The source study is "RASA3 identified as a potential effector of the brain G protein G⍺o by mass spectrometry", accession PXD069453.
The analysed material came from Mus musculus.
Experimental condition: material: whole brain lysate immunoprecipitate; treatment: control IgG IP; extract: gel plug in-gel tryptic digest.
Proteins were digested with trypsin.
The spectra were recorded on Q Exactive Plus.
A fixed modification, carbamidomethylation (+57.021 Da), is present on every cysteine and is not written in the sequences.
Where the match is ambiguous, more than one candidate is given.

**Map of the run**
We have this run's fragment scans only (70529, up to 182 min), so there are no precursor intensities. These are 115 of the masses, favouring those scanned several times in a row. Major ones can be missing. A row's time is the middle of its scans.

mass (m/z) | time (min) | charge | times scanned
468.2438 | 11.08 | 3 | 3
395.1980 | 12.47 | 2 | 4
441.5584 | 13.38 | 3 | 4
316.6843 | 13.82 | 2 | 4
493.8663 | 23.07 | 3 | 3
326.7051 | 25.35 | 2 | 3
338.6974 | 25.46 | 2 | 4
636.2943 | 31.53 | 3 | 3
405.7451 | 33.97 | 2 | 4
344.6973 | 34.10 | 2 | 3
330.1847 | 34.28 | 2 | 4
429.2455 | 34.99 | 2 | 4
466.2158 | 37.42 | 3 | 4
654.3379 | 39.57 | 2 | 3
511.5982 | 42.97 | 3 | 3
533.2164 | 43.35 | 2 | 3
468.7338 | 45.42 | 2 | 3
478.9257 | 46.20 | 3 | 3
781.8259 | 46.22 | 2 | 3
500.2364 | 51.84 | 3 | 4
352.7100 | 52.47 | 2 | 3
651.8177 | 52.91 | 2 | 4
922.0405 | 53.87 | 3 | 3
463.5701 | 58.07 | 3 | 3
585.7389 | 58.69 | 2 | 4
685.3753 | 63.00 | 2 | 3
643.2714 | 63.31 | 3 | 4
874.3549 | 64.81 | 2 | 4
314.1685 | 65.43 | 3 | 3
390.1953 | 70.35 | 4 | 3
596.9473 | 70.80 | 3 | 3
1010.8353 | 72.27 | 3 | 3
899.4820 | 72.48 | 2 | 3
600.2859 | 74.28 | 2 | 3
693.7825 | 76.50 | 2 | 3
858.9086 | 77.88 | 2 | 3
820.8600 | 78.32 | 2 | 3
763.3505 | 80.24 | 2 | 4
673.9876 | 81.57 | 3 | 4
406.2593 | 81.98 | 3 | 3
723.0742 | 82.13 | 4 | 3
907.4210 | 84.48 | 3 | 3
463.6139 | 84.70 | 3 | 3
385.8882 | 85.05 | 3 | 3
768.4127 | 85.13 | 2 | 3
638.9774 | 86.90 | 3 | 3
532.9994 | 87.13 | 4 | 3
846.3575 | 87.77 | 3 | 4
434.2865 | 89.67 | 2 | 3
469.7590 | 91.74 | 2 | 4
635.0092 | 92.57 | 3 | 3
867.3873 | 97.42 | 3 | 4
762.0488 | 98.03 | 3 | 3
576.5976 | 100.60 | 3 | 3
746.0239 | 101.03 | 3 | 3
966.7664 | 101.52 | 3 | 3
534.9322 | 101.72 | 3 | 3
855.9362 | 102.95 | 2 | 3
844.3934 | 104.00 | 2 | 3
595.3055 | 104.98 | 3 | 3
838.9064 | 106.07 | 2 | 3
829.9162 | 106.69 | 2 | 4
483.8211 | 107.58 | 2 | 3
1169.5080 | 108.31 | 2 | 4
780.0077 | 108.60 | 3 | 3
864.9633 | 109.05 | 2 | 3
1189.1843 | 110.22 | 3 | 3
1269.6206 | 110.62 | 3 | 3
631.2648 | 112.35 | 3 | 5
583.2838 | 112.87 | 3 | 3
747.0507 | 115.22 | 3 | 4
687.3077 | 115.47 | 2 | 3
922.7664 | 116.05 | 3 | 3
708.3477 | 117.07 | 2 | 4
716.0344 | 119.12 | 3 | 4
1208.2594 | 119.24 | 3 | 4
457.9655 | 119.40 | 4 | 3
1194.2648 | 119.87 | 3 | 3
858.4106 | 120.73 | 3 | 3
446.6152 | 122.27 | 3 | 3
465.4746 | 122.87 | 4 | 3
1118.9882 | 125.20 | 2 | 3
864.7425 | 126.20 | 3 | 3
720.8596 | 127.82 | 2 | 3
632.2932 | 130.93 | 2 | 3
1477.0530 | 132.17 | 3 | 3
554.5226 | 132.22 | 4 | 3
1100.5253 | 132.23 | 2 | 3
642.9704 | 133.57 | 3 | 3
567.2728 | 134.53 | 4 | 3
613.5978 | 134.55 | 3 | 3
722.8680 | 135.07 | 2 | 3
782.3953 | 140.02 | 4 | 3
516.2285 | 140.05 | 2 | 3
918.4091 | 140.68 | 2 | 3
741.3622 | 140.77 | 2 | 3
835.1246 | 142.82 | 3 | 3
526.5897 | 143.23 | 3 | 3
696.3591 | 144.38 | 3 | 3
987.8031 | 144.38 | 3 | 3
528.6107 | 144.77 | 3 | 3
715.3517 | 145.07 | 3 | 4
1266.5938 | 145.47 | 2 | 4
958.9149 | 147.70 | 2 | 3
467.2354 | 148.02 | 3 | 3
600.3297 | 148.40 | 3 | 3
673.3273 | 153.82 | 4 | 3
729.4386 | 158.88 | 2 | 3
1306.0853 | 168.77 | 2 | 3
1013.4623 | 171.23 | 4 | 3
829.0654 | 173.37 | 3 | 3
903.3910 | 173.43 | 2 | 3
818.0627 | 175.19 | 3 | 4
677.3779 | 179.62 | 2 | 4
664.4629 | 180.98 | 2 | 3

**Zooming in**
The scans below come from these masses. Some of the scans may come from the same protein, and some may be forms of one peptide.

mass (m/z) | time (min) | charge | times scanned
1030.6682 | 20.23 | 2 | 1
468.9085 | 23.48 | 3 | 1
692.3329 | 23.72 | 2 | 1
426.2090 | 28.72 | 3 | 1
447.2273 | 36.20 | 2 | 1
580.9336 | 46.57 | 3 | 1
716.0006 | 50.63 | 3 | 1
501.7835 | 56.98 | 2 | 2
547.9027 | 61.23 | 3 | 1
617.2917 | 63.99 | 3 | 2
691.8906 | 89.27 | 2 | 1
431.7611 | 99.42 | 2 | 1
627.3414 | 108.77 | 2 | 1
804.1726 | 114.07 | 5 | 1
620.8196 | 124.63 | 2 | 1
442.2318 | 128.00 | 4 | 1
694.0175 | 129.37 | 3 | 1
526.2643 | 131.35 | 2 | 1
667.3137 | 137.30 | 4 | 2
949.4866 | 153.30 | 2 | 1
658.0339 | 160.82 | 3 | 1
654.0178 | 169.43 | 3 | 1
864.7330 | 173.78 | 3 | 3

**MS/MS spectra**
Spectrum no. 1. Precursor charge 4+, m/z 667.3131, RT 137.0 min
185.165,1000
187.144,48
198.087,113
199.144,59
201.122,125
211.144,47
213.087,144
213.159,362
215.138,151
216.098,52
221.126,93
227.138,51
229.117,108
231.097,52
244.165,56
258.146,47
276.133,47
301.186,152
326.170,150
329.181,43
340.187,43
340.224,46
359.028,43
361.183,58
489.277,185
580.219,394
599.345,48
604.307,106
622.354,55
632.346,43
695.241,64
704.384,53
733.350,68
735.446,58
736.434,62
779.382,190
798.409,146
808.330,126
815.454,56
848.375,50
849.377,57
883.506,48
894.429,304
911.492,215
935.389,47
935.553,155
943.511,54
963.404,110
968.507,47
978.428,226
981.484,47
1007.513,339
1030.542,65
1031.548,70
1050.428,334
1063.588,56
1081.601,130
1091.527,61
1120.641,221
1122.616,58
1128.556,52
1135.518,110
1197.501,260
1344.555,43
Ranked matches:
#1 IVETLIQHSDWFFSDDEDKGER (confidence 99%)
Protein: Rho GTPase-activating protein 23 (Arhgap23, Q69ZH9)
Interpreted peaks: 185.165 is a(2); 213.159 is b(2); 361.183 is y(3); 489.277 is y(4); 604.307 is y(5); 733.350 is y(6); 848.375 is y(7); 935.389 is y(15)²⁺; 963.404 is y(8); 1050.428 is y(9); 1197.501 is y(10); 1344.555 is y(11)

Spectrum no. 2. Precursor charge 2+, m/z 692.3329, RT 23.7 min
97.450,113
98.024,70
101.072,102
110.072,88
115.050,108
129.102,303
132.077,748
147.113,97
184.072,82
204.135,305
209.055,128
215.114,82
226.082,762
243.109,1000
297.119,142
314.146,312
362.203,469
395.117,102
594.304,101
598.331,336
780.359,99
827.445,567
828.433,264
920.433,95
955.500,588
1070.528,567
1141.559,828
Ranked matches:
#1 NQADGAGTAHVSAGK (confidence 99%)
Protein: Sickle tail protein (Skt, A2AQ25)
Interpreted peaks: 101.072 is imm(Q); 110.072 is imm(H); 129.102 is y(1)-H2O; 147.113 is y(1); 204.135 is y(2); 215.114 is a(2); 226.082 is b(2)-NH3; 243.109 is b(2); 297.119 is b(3)-NH3; 314.146 is b(3); 362.203 is y(4); 598.331 is y(6); 827.445 is y(9); 955.500 is y(11); 1070.528 is y(12); 1141.559 is y(13)

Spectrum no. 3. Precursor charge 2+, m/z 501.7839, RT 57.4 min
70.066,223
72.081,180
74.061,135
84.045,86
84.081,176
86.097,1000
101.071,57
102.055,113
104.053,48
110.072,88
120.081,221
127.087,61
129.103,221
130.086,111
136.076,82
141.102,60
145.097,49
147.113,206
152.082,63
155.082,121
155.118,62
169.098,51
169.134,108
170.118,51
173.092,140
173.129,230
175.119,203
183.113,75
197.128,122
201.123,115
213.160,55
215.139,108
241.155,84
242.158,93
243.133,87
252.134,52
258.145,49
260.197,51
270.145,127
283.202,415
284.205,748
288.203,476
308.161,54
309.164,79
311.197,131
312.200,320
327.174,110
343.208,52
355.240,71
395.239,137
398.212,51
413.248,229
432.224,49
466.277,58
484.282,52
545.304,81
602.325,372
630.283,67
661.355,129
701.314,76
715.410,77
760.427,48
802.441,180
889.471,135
Ranked matches:
#1 LSSIGIQER (confidence 99%)
Protein: Isoform 2 of Disks large-associated protein 4 (Dlgap4, B1AZP2-2)
Interpreted peaks: 84.045 is imm(E-H2O); 86.097 is imm(L/I); 101.071 is imm(Q); 102.055 is imm(E); 173.129 is a(2); 175.119 is y(1); 183.113 is b(2)-H2O; 201.123 is b(2); 258.145 is SIG internal; 270.145 is b(3)-H2O; 432.224 is y(3); 545.304 is y(4); 602.325 is y(5); 715.410 is y(6); 802.441 is y(7); 889.471 is y(8)

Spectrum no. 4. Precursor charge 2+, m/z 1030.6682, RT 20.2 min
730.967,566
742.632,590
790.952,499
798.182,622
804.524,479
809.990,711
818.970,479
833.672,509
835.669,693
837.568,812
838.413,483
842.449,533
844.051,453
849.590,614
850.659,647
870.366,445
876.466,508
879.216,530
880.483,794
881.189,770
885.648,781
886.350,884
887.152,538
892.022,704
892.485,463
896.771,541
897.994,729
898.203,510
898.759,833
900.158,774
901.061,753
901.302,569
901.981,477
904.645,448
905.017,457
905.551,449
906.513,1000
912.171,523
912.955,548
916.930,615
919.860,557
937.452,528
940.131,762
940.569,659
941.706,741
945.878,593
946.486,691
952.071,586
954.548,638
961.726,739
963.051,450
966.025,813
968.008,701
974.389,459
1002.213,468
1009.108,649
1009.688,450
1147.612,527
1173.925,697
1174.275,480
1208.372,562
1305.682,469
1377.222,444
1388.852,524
Ranked matches: unassigned

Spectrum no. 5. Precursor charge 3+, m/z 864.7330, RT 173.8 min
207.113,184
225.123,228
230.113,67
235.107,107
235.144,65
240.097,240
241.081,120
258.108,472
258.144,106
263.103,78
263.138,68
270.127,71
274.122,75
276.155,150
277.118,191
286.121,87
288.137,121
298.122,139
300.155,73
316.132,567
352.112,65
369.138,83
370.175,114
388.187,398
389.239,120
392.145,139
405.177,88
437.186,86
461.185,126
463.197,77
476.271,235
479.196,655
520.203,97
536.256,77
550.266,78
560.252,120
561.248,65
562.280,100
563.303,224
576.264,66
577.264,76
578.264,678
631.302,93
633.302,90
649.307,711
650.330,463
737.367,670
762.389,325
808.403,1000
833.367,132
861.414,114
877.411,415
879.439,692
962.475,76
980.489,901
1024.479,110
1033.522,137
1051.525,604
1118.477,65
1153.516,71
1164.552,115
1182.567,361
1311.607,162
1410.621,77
Ranked matches: no reliable match

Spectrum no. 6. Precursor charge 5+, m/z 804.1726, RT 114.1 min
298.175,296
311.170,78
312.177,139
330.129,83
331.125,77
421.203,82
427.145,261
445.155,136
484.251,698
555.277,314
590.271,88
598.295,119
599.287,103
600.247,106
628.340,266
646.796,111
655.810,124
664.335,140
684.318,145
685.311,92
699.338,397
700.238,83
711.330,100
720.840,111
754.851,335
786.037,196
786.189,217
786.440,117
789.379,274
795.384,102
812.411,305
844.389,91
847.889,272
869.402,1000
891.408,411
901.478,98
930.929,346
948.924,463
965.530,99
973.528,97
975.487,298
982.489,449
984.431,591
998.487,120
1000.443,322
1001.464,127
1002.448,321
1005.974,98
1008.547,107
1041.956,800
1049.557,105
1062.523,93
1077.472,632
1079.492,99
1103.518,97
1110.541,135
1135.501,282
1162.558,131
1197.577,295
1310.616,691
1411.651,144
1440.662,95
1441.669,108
Ranked matches:
#1 SASQDRLEDVTTHHPWPCSTSQDALSQLGQEGWHR (confidence 90%)
Protein: Rho GTPase-activating protein 23 (Arhgap23, Q69ZH9)
Interpreted peaks: 312.177 is y(2); 331.125 is SQD internal; 555.277 is y(4); 599.287 is y(10)²⁺; 684.318 is y(5); 720.840 is b(13)²⁺; 789.379 is b(14)²⁺; 847.889 is y(15)-NH3²⁺; 869.402 is y(7); 930.929 is b(16)²⁺; 982.489 is y(8); 984.431 is b(9)-H2O; 1002.448 is b(9); 1110.541 is y(9); 1197.577 is y(10); 1310.616 is y(34)³⁺; 1440.662 is b(13); 1441.669 is b(13) M+1

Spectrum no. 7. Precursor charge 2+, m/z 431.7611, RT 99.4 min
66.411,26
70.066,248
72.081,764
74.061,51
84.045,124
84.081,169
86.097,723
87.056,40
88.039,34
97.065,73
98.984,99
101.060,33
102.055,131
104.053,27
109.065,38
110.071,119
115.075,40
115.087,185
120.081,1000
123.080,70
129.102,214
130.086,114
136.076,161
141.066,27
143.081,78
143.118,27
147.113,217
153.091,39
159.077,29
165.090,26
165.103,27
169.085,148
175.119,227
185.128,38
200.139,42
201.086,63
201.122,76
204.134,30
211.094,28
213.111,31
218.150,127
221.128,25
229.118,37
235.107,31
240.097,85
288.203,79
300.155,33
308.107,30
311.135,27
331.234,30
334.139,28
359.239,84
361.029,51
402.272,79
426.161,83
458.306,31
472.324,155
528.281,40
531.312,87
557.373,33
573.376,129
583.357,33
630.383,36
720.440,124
Ranked matches:
#1 AAFTLALR (confidence 99%)
Protein: Cullin-9 (Cul9, Q80TT8)
Interpreted peaks: 74.061 is imm(T); 86.097 is imm(L/I); 115.087 is a(2); 120.081 is imm(F); 143.081 is b(2); 175.119 is y(1); 288.203 is y(2); 359.239 is y(3); 472.324 is y(4); 573.376 is y(5); 720.440 is y(6)

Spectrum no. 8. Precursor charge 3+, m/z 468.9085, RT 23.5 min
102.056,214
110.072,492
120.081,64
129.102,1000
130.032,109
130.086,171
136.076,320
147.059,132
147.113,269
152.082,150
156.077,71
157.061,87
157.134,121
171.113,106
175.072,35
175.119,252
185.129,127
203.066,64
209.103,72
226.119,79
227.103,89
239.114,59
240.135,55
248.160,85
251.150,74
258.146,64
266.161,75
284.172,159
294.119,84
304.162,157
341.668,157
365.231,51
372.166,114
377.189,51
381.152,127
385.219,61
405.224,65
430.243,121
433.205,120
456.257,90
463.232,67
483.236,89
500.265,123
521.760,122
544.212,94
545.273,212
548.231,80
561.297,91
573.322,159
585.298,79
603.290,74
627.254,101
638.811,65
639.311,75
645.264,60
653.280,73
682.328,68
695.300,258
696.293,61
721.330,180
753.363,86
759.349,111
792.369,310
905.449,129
Ranked matches:
#1 KAYHLACKEER (confidence 99%)
Protein: Protein kinase C and casein kinase substrate in neurons protein 1 (Pacsin1, Q61644)
Interpreted peaks: 102.056 is imm(E); 110.072 is imm(H); 136.076 is imm(Y); 175.119 is y(1); 304.162 is y(2); 372.166 is AYH internal; 433.205 is y(3); 463.232 is precursor-NH3³⁺; 483.236 is b(4)-NH3; 500.265 is b(4); 521.760 is y(8)²⁺; 561.297 is y(4); 603.290 is y(9)²⁺; 638.811 is y(10)²⁺; 639.311 is y(10)²⁺ M+1; 721.330 is y(5); 792.369 is y(6); 905.449 is y(7)

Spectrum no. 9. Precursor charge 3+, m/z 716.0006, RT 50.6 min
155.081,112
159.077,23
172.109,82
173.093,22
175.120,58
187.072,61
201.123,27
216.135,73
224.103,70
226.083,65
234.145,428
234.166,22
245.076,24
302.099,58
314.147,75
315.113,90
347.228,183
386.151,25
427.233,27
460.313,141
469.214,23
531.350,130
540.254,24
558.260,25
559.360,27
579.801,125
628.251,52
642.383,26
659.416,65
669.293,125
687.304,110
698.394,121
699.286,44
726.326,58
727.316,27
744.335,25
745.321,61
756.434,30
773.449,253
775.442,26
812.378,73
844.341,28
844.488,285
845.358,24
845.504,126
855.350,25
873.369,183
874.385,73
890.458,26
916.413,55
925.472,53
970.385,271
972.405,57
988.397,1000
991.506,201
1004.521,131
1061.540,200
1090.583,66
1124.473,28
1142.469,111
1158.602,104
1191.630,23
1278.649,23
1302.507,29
Ranked matches:
#1 ENSRAEGEDPGCANQALISK (confidence 99%)
Protein: Rho GTPase-activating protein 23 (Arhgap23, Q69ZH9)
Interpreted peaks: 155.081 is PG internal; 159.077 is EG-CO internal; 187.072 is EG internal; 201.123 is IS internal; 216.135 is y(2)-H2O; 226.083 is b(2)-H2O; 234.145 is y(2); 245.076 is ED internal; 302.099 is GED internal; 314.147 is ANQ internal; 315.113 is PGC internal; 347.228 is y(3); 386.151 is PGCA internal; 460.313 is y(4); 469.214 is b(4)-H2O; 531.350 is y(5); 540.254 is b(5)-H2O; 558.260 is b(5); 579.801 is y(11)²⁺; 628.251 is PGCANQ internal; 642.383 is y(6)-NH3; 669.293 is b(6)-H2O; 687.304 is b(6); 773.449 is y(7); 844.488 is y(8); 873.369 is b(8); 970.385 is b(9)-H2O; 988.397 is b(9); 1004.521 is y(9); 1061.540 is y(10); 1142.469 is b(11); 1158.602 is y(11); 1302.507 is b(12)

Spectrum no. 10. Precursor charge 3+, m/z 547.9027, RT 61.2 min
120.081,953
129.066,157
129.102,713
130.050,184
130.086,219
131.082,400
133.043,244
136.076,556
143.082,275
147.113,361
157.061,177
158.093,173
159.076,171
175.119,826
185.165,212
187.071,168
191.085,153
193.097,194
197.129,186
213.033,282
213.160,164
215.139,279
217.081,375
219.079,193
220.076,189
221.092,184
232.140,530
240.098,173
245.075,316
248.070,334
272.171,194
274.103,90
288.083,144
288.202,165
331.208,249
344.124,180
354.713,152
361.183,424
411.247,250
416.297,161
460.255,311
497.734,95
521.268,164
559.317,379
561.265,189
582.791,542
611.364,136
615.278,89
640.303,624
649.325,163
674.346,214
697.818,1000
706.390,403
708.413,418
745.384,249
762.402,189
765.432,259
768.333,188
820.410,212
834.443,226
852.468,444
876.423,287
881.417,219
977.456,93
Ranked matches:
#1 SCDDGLNTFRDEGR (confidence 99%)
Protein: Rho GTPase-activating protein 23 (Arhgap23, Q69ZH9)
Interpreted peaks: 120.081 is imm(F); 133.043 is imm(C(cam)); 158.093 is y(1)-NH3; 175.119 is y(1); 220.076 is a(2); 232.140 is y(2); 248.070 is b(2); 288.083 is DDG internal; 361.183 is y(3); 497.734 is y(8)²⁺; 582.791 is y(10)²⁺; 640.303 is y(11)²⁺; 697.818 is y(12)²⁺

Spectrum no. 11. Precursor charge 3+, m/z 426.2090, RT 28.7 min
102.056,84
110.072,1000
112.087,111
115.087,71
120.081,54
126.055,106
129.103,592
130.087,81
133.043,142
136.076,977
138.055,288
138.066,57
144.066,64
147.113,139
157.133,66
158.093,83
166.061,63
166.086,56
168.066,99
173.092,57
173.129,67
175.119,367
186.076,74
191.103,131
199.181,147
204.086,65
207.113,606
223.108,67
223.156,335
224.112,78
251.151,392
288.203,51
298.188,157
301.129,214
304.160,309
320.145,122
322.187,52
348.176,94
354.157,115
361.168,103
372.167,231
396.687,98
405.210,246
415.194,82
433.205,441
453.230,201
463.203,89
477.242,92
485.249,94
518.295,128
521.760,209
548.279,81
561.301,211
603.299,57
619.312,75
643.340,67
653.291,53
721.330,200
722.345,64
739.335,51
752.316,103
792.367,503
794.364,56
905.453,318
Relative to scan 8, the neutral mass is about 128.10 Da lighter. The peaks in common include that scan's y(1), y(2), y(3), y(4), y(5), y(6), y(7) and y(8)²⁺. Moved by the same mass: scan 8's b(4) to 372.167 (b(3) here).
Ranked matches:
#1 AYHLACKEER (confidence 99%)
Protein: Protein kinase C and casein kinase substrate in neurons protein 1 (Pacsin1, Q61644)
Interpreted peaks: 102.056 is imm(E); 110.072 is imm(H); 112.087 is imm(R-NH3); 133.043 is imm(C(cam)); 136.076 is imm(Y); 158.093 is y(1)-NH3; 175.119 is y(1); 207.113 is a(2); 223.156 is HL-CO internal; 251.151 is HL internal; 301.129 is YH internal; 304.160 is y(2); 322.187 is HLA internal; 348.176 is y(8)³⁺; 354.157 is b(3)-H2O; 361.168 is y(5)²⁺; 372.167 is b(3); 396.687 is y(6)²⁺; 415.194 is y(3)-H2O; 433.205 is y(3); 453.230 is y(7)²⁺; 485.249 is b(4); 521.760 is y(8)²⁺; 561.301 is y(4); 721.330 is y(5); 792.367 is y(6); 905.453 is y(7)

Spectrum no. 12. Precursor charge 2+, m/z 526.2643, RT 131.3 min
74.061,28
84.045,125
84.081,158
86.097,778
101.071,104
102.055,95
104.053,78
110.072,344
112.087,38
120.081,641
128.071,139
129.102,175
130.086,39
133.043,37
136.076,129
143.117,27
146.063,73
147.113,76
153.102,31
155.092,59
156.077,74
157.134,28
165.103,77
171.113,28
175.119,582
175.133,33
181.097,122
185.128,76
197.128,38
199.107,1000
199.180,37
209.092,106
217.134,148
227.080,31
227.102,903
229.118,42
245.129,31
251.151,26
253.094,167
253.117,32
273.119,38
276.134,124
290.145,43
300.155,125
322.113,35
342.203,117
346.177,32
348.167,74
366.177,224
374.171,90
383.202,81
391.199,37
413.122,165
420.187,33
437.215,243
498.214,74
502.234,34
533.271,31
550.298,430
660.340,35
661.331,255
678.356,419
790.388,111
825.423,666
Ranked matches: no peptide assigned

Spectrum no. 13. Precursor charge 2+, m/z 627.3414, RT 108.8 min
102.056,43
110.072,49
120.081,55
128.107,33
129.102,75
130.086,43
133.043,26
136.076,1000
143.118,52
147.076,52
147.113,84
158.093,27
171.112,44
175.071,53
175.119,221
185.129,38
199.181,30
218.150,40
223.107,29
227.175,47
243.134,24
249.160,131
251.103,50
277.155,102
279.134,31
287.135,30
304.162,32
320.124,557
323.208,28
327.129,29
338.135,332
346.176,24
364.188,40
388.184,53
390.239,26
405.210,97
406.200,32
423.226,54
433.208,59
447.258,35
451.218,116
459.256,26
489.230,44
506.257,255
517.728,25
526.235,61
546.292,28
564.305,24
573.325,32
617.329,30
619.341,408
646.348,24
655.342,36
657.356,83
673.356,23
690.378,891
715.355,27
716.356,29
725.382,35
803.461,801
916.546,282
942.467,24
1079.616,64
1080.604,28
Ranked matches:
#1 SSYLLAITTER (confidence 99%)
Protein: Rho GTPase-activating protein 23 (Arhgap23, Q69ZH9)
Interpreted peaks: 102.056 is imm(E); 136.076 is imm(Y); 147.076 is a(2); 158.093 is y(1)-NH3; 175.071 is b(2); 175.119 is y(1); 185.129 is LA internal; 199.181 is LL-CO internal; 223.107 is SY-CO internal; 227.175 is LL internal; 249.160 is YL-CO internal; 251.103 is SY internal; 277.155 is YL internal; 287.135 is y(2)-NH3; 304.162 is y(2); 320.124 is b(3)-H2O; 338.135 is b(3); 346.176 is SYL-H2O internal; 364.188 is SYL internal; 388.184 is y(3)-NH3; 390.239 is YLL internal; 405.210 is y(3); 423.226 is a(4); 433.208 is b(4)-H2O; 451.218 is b(4); 489.230 is y(4)-NH3; 506.257 is y(4); 546.292 is b(5)-H2O; 564.305 is b(5); 617.329 is b(6)-H2O; 619.341 is y(5); 673.356 is y(6)-NH3; 690.378 is y(6); 803.461 is y(7); 916.546 is y(8); 1079.616 is y(9)

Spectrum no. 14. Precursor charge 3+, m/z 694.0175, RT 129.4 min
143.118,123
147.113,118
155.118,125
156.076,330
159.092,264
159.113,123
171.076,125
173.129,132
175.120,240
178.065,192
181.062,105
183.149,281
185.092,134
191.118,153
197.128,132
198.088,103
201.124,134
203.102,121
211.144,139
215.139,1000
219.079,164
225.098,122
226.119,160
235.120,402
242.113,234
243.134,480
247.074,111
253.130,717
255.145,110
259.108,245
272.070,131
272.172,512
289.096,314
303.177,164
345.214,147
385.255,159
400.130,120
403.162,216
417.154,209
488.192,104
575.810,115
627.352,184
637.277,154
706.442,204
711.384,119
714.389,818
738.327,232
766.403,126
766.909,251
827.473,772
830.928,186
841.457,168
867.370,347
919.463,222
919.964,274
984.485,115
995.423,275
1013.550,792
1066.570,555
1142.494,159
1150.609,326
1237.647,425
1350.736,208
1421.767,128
Ranked matches:
#1 LECQQALSHWLSNQIPR (confidence 99%)
Protein: Rho GTPase-activating protein 23 (Arhgap23, Q69ZH9)
Interpreted peaks: 159.092 is imm(W); 173.129 is LS-CO internal; 175.120 is y(1); 183.149 is IP-CO internal; 201.124 is LS internal; 211.144 is IP internal; 215.139 is a(2); 225.098 is SH internal; 243.134 is b(2); 255.145 is y(2)-NH3; 272.172 is y(2); 289.096 is CQ internal; 385.255 is y(3); 403.162 is b(3); 417.154 is CQQ internal; 488.192 is CQQA internal; 575.810 is y(9)²⁺; 627.352 is y(5); 711.384 is y(12)²⁺; 714.389 is y(6); 766.403 is y(13)-H2O²⁺; 766.909 is y(13)-NH3²⁺; 827.473 is y(7); 830.928 is y(14)-NH3²⁺; 919.463 is y(15)²⁺; 919.964 is y(15)²⁺ M+1; 1013.550 is y(8); 1150.609 is y(9); 1237.647 is y(10); 1350.736 is y(11); 1421.767 is y(12)

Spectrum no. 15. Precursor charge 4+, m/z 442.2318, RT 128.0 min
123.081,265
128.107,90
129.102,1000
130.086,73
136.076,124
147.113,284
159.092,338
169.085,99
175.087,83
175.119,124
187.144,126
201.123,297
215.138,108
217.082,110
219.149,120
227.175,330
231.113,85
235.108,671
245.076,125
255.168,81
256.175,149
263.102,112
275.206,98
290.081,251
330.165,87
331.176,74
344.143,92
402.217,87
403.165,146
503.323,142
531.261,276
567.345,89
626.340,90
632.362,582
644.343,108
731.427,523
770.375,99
Ranked matches:
#1 KLCELEDFVEDLKK (confidence 99%)
Protein: Sickle tail protein (Skt, A2AQ25)
Interpreted peaks: 129.102 is y(1)-H2O; 130.086 is y(1)-NH3; 147.113 is y(1); 275.206 is y(2); 344.143 is VED internal; 402.217 is b(3); 403.165 is LCE internal; 503.323 is y(4); 531.261 is b(4); 626.340 is b(5)-H2O; 632.362 is y(5); 644.343 is b(5); 731.427 is y(6)

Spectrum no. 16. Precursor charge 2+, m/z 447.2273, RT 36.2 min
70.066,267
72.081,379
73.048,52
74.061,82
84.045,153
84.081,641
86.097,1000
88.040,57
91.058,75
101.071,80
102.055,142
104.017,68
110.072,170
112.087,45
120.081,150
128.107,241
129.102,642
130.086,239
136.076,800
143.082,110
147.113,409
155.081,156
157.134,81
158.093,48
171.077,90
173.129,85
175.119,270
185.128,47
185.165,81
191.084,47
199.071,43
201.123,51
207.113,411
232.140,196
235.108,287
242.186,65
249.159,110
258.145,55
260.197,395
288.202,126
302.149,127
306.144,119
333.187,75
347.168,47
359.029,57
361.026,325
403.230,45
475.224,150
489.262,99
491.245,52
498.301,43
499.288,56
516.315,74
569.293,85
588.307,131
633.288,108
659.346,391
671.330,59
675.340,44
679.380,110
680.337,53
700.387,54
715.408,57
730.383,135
Ranked matches:
#1 YAALQN(deam)GR (confidence 98%)
Protein: Serine/threonine-protein kinase MARK1 (Mark1, Q8VHJ5)
Interpreted peaks: 84.045 is imm(Q-NH3); 86.097 is imm(L/I); 101.071 is imm(Q); 112.087 is imm(R-NH3); 136.076 is imm(Y); 158.093 is y(1)-NH3; 175.119 is y(1); 207.113 is a(2); 232.140 is y(2); 235.108 is b(2); 306.144 is b(3); 347.168 is y(3); 475.224 is y(4); 588.307 is y(5); 659.346 is y(6); 730.383 is y(7)

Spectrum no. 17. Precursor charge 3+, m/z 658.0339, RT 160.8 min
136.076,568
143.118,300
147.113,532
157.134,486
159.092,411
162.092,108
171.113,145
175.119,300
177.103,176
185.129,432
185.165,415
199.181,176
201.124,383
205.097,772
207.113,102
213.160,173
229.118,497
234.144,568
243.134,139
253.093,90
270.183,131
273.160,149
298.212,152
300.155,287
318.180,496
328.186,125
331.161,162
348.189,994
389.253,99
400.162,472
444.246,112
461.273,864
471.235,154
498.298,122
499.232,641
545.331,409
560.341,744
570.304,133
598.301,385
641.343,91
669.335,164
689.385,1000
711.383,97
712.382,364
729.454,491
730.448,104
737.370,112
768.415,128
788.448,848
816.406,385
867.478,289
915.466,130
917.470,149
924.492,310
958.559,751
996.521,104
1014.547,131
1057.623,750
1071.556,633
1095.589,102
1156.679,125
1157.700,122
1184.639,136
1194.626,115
Ranked matches:
#1 FGLVFDHVVGIVEVINSK (confidence 99%)
Protein: Adenylyl cyclase-associated protein 2 (Cap2, Q9CYT6)
Interpreted peaks: 143.118 is GL-CO internal; 147.113 is y(1); 171.113 is GL internal; 177.103 is a(2); 185.165 is LV-CO internal; 201.124 is VE-CO internal; 205.097 is b(2); 213.160 is LV internal; 229.118 is VE internal; 234.144 is y(2); 253.093 is DH internal; 270.183 is GLV internal; 318.180 is b(3); 328.186 is VEV internal; 331.161 is y(3)-NH3; 348.189 is y(3); 400.162 is FDH internal; 444.246 is y(4)-NH3; 461.273 is y(4); 499.232 is VFDH internal; 560.341 is y(5); 689.385 is y(6); 788.448 is y(7); 816.406 is b(7); 915.466 is b(8); 958.559 is y(9); 996.521 is b(9)-H2O; 1014.547 is b(9); 1057.623 is y(10); 1071.556 is b(10); 1156.679 is y(11); 1184.639 is b(11)

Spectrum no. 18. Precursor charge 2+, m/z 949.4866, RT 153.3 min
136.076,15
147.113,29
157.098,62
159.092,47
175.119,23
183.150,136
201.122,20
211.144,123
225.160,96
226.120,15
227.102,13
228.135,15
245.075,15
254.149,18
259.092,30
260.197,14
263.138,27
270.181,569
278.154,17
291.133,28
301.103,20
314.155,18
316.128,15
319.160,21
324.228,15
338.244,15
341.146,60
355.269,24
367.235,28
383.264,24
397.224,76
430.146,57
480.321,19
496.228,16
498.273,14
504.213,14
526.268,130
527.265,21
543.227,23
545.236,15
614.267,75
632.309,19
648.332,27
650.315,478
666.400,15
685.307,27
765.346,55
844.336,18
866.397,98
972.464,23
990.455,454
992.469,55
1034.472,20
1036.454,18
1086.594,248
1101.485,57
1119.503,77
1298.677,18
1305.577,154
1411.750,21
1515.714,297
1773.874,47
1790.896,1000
Ranked matches:
#1 GVILPIWEPQDPSFGDK (confidence 99%)
Protein: Sodium/calcium exchanger 1 (Slc8a1, P70414)
Interpreted peaks: 147.113 is y(1); 157.098 is b(2); 159.092 is imm(W); 183.150 is LP-CO internal; 211.144 is LP internal; 226.120 is PQ internal; 227.102 is EP internal; 270.181 is b(3); 316.128 is WE internal; 319.160 is y(3); 324.228 is ILP internal; 341.146 is PQD internal; 355.269 is a(4); 383.264 is b(4); 397.224 is PIW internal; 480.321 is b(5); 504.213 is PSFGD internal; 526.268 is PIWE internal; 632.309 is y(6)-H2O; 650.315 is y(6); 765.346 is y(7); 990.455 is y(9); 1101.485 is y(10)-H2O; 1119.503 is y(10); 1305.577 is y(11); 1515.714 is y(13)

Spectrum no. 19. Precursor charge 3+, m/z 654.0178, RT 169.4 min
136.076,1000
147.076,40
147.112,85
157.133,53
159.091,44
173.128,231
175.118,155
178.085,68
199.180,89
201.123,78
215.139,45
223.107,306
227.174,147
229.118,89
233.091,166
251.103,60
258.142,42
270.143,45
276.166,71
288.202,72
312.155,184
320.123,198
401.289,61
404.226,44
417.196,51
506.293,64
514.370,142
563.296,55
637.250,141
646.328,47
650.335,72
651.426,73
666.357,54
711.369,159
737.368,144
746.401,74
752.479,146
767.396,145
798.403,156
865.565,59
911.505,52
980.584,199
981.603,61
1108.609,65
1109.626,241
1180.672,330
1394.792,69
Ranked matches:
#1 YSSIDTLAEDLTHLLIR (confidence 99%)
Protein: Mitoguardin 1 (Miga1, Q4QQM5)
Interpreted peaks: 136.076 is imm(Y); 173.128 is SI-CO internal; 175.118 is y(1); 199.180 is LL-CO internal; 201.123 is SI internal; 215.139 is TL internal; 223.107 is a(2); 227.174 is LL internal; 229.118 is ID internal; 233.091 is b(2)-H2O; 251.103 is b(2); 288.202 is y(2); 320.123 is b(3)-H2O; 401.289 is y(3); 417.196 is SIDT internal; 514.370 is y(4); 651.426 is y(5); 746.401 is y(13)-H2O²⁺; 752.479 is y(6); 865.565 is y(7); 980.584 is y(8); 1109.626 is y(9); 1180.672 is y(10); 1394.792 is y(12)

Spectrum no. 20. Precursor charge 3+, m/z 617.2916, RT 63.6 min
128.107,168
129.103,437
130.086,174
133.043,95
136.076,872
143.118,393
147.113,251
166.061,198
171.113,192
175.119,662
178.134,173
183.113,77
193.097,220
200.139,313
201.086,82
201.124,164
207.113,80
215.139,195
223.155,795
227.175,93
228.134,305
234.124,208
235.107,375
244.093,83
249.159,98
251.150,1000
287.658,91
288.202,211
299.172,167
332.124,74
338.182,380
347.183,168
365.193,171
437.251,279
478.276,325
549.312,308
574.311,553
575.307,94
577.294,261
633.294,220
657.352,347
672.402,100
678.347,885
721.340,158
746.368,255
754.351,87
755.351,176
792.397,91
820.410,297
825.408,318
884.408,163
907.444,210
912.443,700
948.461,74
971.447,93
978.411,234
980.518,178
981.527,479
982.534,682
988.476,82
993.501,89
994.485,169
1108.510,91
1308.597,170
Ranked matches:
#1 HLNLAENSSYM(ox)HVYR (confidence 99%)
Protein: Protein kinase C and casein kinase substrate in neurons protein 1 (Pacsin1, Q61644)
Interpreted peaks: 136.076 is imm(Y); 175.119 is y(1); 200.139 is LN-CO internal; 201.086 is AE internal; 223.155 is a(2); 228.134 is LN internal; 244.093 is EN internal; 251.150 is b(2); 287.658 is y(4)²⁺; 299.172 is NLA internal; 338.182 is y(2); 347.183 is b(3)-H2O; 365.193 is b(3); 437.251 is y(3); 478.276 is b(4); 549.312 is b(5); 574.311 is y(4); 721.340 is y(5); 792.397 is b(7); 820.410 is y(6)-CH4SO; 884.408 is y(6); 907.444 is y(7)-CH4SO; 948.461 is b(9)-H2O; 971.447 is y(7); 1108.510 is y(9)-CH4SO; 1308.597 is y(11)-CH4SO

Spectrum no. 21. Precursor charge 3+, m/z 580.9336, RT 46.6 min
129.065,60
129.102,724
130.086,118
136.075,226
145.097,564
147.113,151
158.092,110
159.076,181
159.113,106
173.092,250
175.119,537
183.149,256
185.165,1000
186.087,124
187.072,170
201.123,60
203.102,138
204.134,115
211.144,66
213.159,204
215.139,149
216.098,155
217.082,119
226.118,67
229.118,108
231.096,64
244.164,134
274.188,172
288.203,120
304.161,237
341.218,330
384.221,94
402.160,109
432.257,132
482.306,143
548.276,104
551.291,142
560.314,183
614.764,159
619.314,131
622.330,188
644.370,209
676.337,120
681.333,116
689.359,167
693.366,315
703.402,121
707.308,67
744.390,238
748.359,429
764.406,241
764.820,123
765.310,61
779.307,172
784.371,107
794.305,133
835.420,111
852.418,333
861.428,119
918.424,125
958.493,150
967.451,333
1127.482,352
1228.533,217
Ranked matches:
#1 VLDANTCDYEQKER (confidence 99%)
Protein: Serine/threonine-protein kinase MARK1 (Mark1, Q8VHJ5)
Interpreted peaks: 136.075 is imm(Y); 158.092 is y(1)-NH3; 175.119 is y(1); 185.165 is a(2); 213.159 is b(2); 304.161 is y(2); 402.160 is DANT internal; 432.257 is y(3); 560.314 is y(4); 614.764 is y(9)²⁺; 689.359 is y(5); 707.308 is y(11)²⁺; 764.820 is y(12)²⁺; 852.418 is y(6); 967.451 is y(7); 1127.482 is y(8); 1228.533 is y(9)

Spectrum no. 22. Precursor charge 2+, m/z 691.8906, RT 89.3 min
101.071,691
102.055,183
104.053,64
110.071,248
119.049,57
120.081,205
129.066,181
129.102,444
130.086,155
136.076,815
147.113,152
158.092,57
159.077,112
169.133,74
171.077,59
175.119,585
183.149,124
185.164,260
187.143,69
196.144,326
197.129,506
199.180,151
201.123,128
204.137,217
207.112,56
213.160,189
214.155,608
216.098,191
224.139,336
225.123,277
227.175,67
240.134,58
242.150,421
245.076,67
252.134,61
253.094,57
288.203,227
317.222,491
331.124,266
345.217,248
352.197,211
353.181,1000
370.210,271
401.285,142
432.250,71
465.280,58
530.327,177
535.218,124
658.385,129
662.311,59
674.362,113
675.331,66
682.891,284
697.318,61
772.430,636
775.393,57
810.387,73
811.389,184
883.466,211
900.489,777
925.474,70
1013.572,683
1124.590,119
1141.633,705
Ranked matches:
#1 QLQLQNQEILR (confidence 99%)
Protein: Sickle tail protein (Skt, A2AQ25)
Interpreted peaks: 101.071 is a(1); 102.055 is imm(E); 158.092 is y(1)-NH3; 175.119 is y(1); 199.180 is IL-CO internal; 214.155 is a(2); 224.139 is b(2)-H2O; 225.123 is b(2)-NH3; 227.175 is IL internal; 242.150 is b(2); 288.203 is y(2); 352.197 is b(3)-H2O; 353.181 is b(3)-NH3; 370.210 is b(3); 401.285 is y(3); 465.280 is b(4)-H2O; 530.327 is y(4); 658.385 is y(5); 682.891 is precursor-H2O²⁺; 772.430 is y(6); 883.466 is y(7)-NH3; 900.489 is y(7); 1013.572 is y(8); 1141.633 is y(9)

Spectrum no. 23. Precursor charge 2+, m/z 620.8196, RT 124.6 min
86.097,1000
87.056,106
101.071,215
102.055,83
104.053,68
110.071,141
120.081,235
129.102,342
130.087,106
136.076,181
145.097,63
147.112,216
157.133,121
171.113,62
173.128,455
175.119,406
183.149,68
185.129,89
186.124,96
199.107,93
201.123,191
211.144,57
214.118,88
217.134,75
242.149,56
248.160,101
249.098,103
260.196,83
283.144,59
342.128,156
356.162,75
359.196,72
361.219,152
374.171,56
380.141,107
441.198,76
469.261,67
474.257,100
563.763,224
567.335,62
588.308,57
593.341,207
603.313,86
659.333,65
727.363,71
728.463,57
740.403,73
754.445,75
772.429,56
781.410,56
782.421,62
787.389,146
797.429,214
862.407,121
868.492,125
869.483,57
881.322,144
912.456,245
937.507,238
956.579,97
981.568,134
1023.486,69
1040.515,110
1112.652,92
Ranked matches:
#1 SLQDGFGFTLR (confidence 99%)
Protein: Rho GTPase-activating protein 23 (Arhgap23, Q69ZH9)
Interpreted peaks: 86.097 is imm(L/I); 101.071 is imm(Q); 120.081 is imm(F); 173.128 is a(2); 175.119 is y(1); 201.123 is b(2); 593.341 is y(5); 740.403 is y(6); 797.429 is y(7); 912.456 is y(8); 1023.486 is y(9)-NH3; 1040.515 is y(9)
Probably co-isolated: KGVDLLQNLIK (2+), giving 147.112 is y(1); 186.124 is b(2); 260.196 is y(2); 728.463 is y(6); 754.445 is b(7); 868.492 is b(8); 956.579 is y(8); 981.568 is b(9)

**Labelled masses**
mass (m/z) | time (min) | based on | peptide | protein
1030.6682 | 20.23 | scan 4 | no label | -
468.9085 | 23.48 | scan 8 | KAYHLACKEER | Pacsin1
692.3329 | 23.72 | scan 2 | NQADGAGTAHVSAGK | Skt
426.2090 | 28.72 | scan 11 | AYHLACKEER | Pacsin1
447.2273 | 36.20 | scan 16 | YAALQN(deam)GR | Mark1
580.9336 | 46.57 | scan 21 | VLDANTCDYEQKER | Mark1
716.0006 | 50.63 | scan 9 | ENSRAEGEDPGCANQALISK | Arhgap23
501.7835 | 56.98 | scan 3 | LSSIGIQER | Dlgap4
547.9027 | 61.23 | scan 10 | SCDDGLNTFRDEGR | Arhgap23
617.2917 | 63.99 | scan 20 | HLNLAENSSYM(ox)HVYR | Pacsin1
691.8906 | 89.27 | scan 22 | QLQLQNQEILR | Skt
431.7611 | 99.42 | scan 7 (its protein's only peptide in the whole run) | AAFTLALR | Cul9 (rests on one peptide)
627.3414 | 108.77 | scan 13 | SSYLLAITTER | Arhgap23
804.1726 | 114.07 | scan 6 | SASQDRLEDVTTHHPWPCSTSQDALSQLGQEGWHR | Arhgap23
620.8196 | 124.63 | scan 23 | SLQDGFGFTLR | Arhgap23
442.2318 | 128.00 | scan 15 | KLCELEDFVEDLKK | Skt
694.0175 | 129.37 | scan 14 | LECQQALSHWLSNQIPR | Arhgap23
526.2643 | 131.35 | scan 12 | no label | -
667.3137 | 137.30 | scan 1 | IVETLIQHSDWFFSDDEDKGER | Arhgap23
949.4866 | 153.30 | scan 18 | GVILPIWEPQDPSFGDK | Slc8a1
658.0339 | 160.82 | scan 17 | FGLVFDHVVGIVEVINSK | Cap2
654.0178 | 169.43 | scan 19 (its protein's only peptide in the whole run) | YSSIDTLAEDLTHLLIR | Miga1 (rests on one peptide)
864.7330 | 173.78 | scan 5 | no label | -

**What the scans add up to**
- Scans 1, 6, 9, 10, 13, 14 and 23: 7 peptides of Rho GTPase-activating protein 23 (Arhgap23, Q69ZH9). These scans cover residues 49-59, 282-298, 314-348, 606-616, 619-632, 801-820 and 1081-1102 of its 1483 residues.
- Scans 2, 15 and 22: 3 peptides of Sickle tail protein (Skt, A2AQ25). These scans cover residues 606-620, 665-675 and 724-737 of its 1946 residues.
- Scans 8, 11 and 20: 3 peptides of Protein kinase C and casein kinase substrate in neurons protein 1 (Pacsin1, Q61644). These scans cover residues 155-165 and 252-266 of its 441 residues.
- Scans 16 and 21: 2 peptides of Serine/threonine-protein kinase MARK1 (Mark1, Q8VHJ5). These scans cover residues 514-521 and 724-737 of its 795 residues.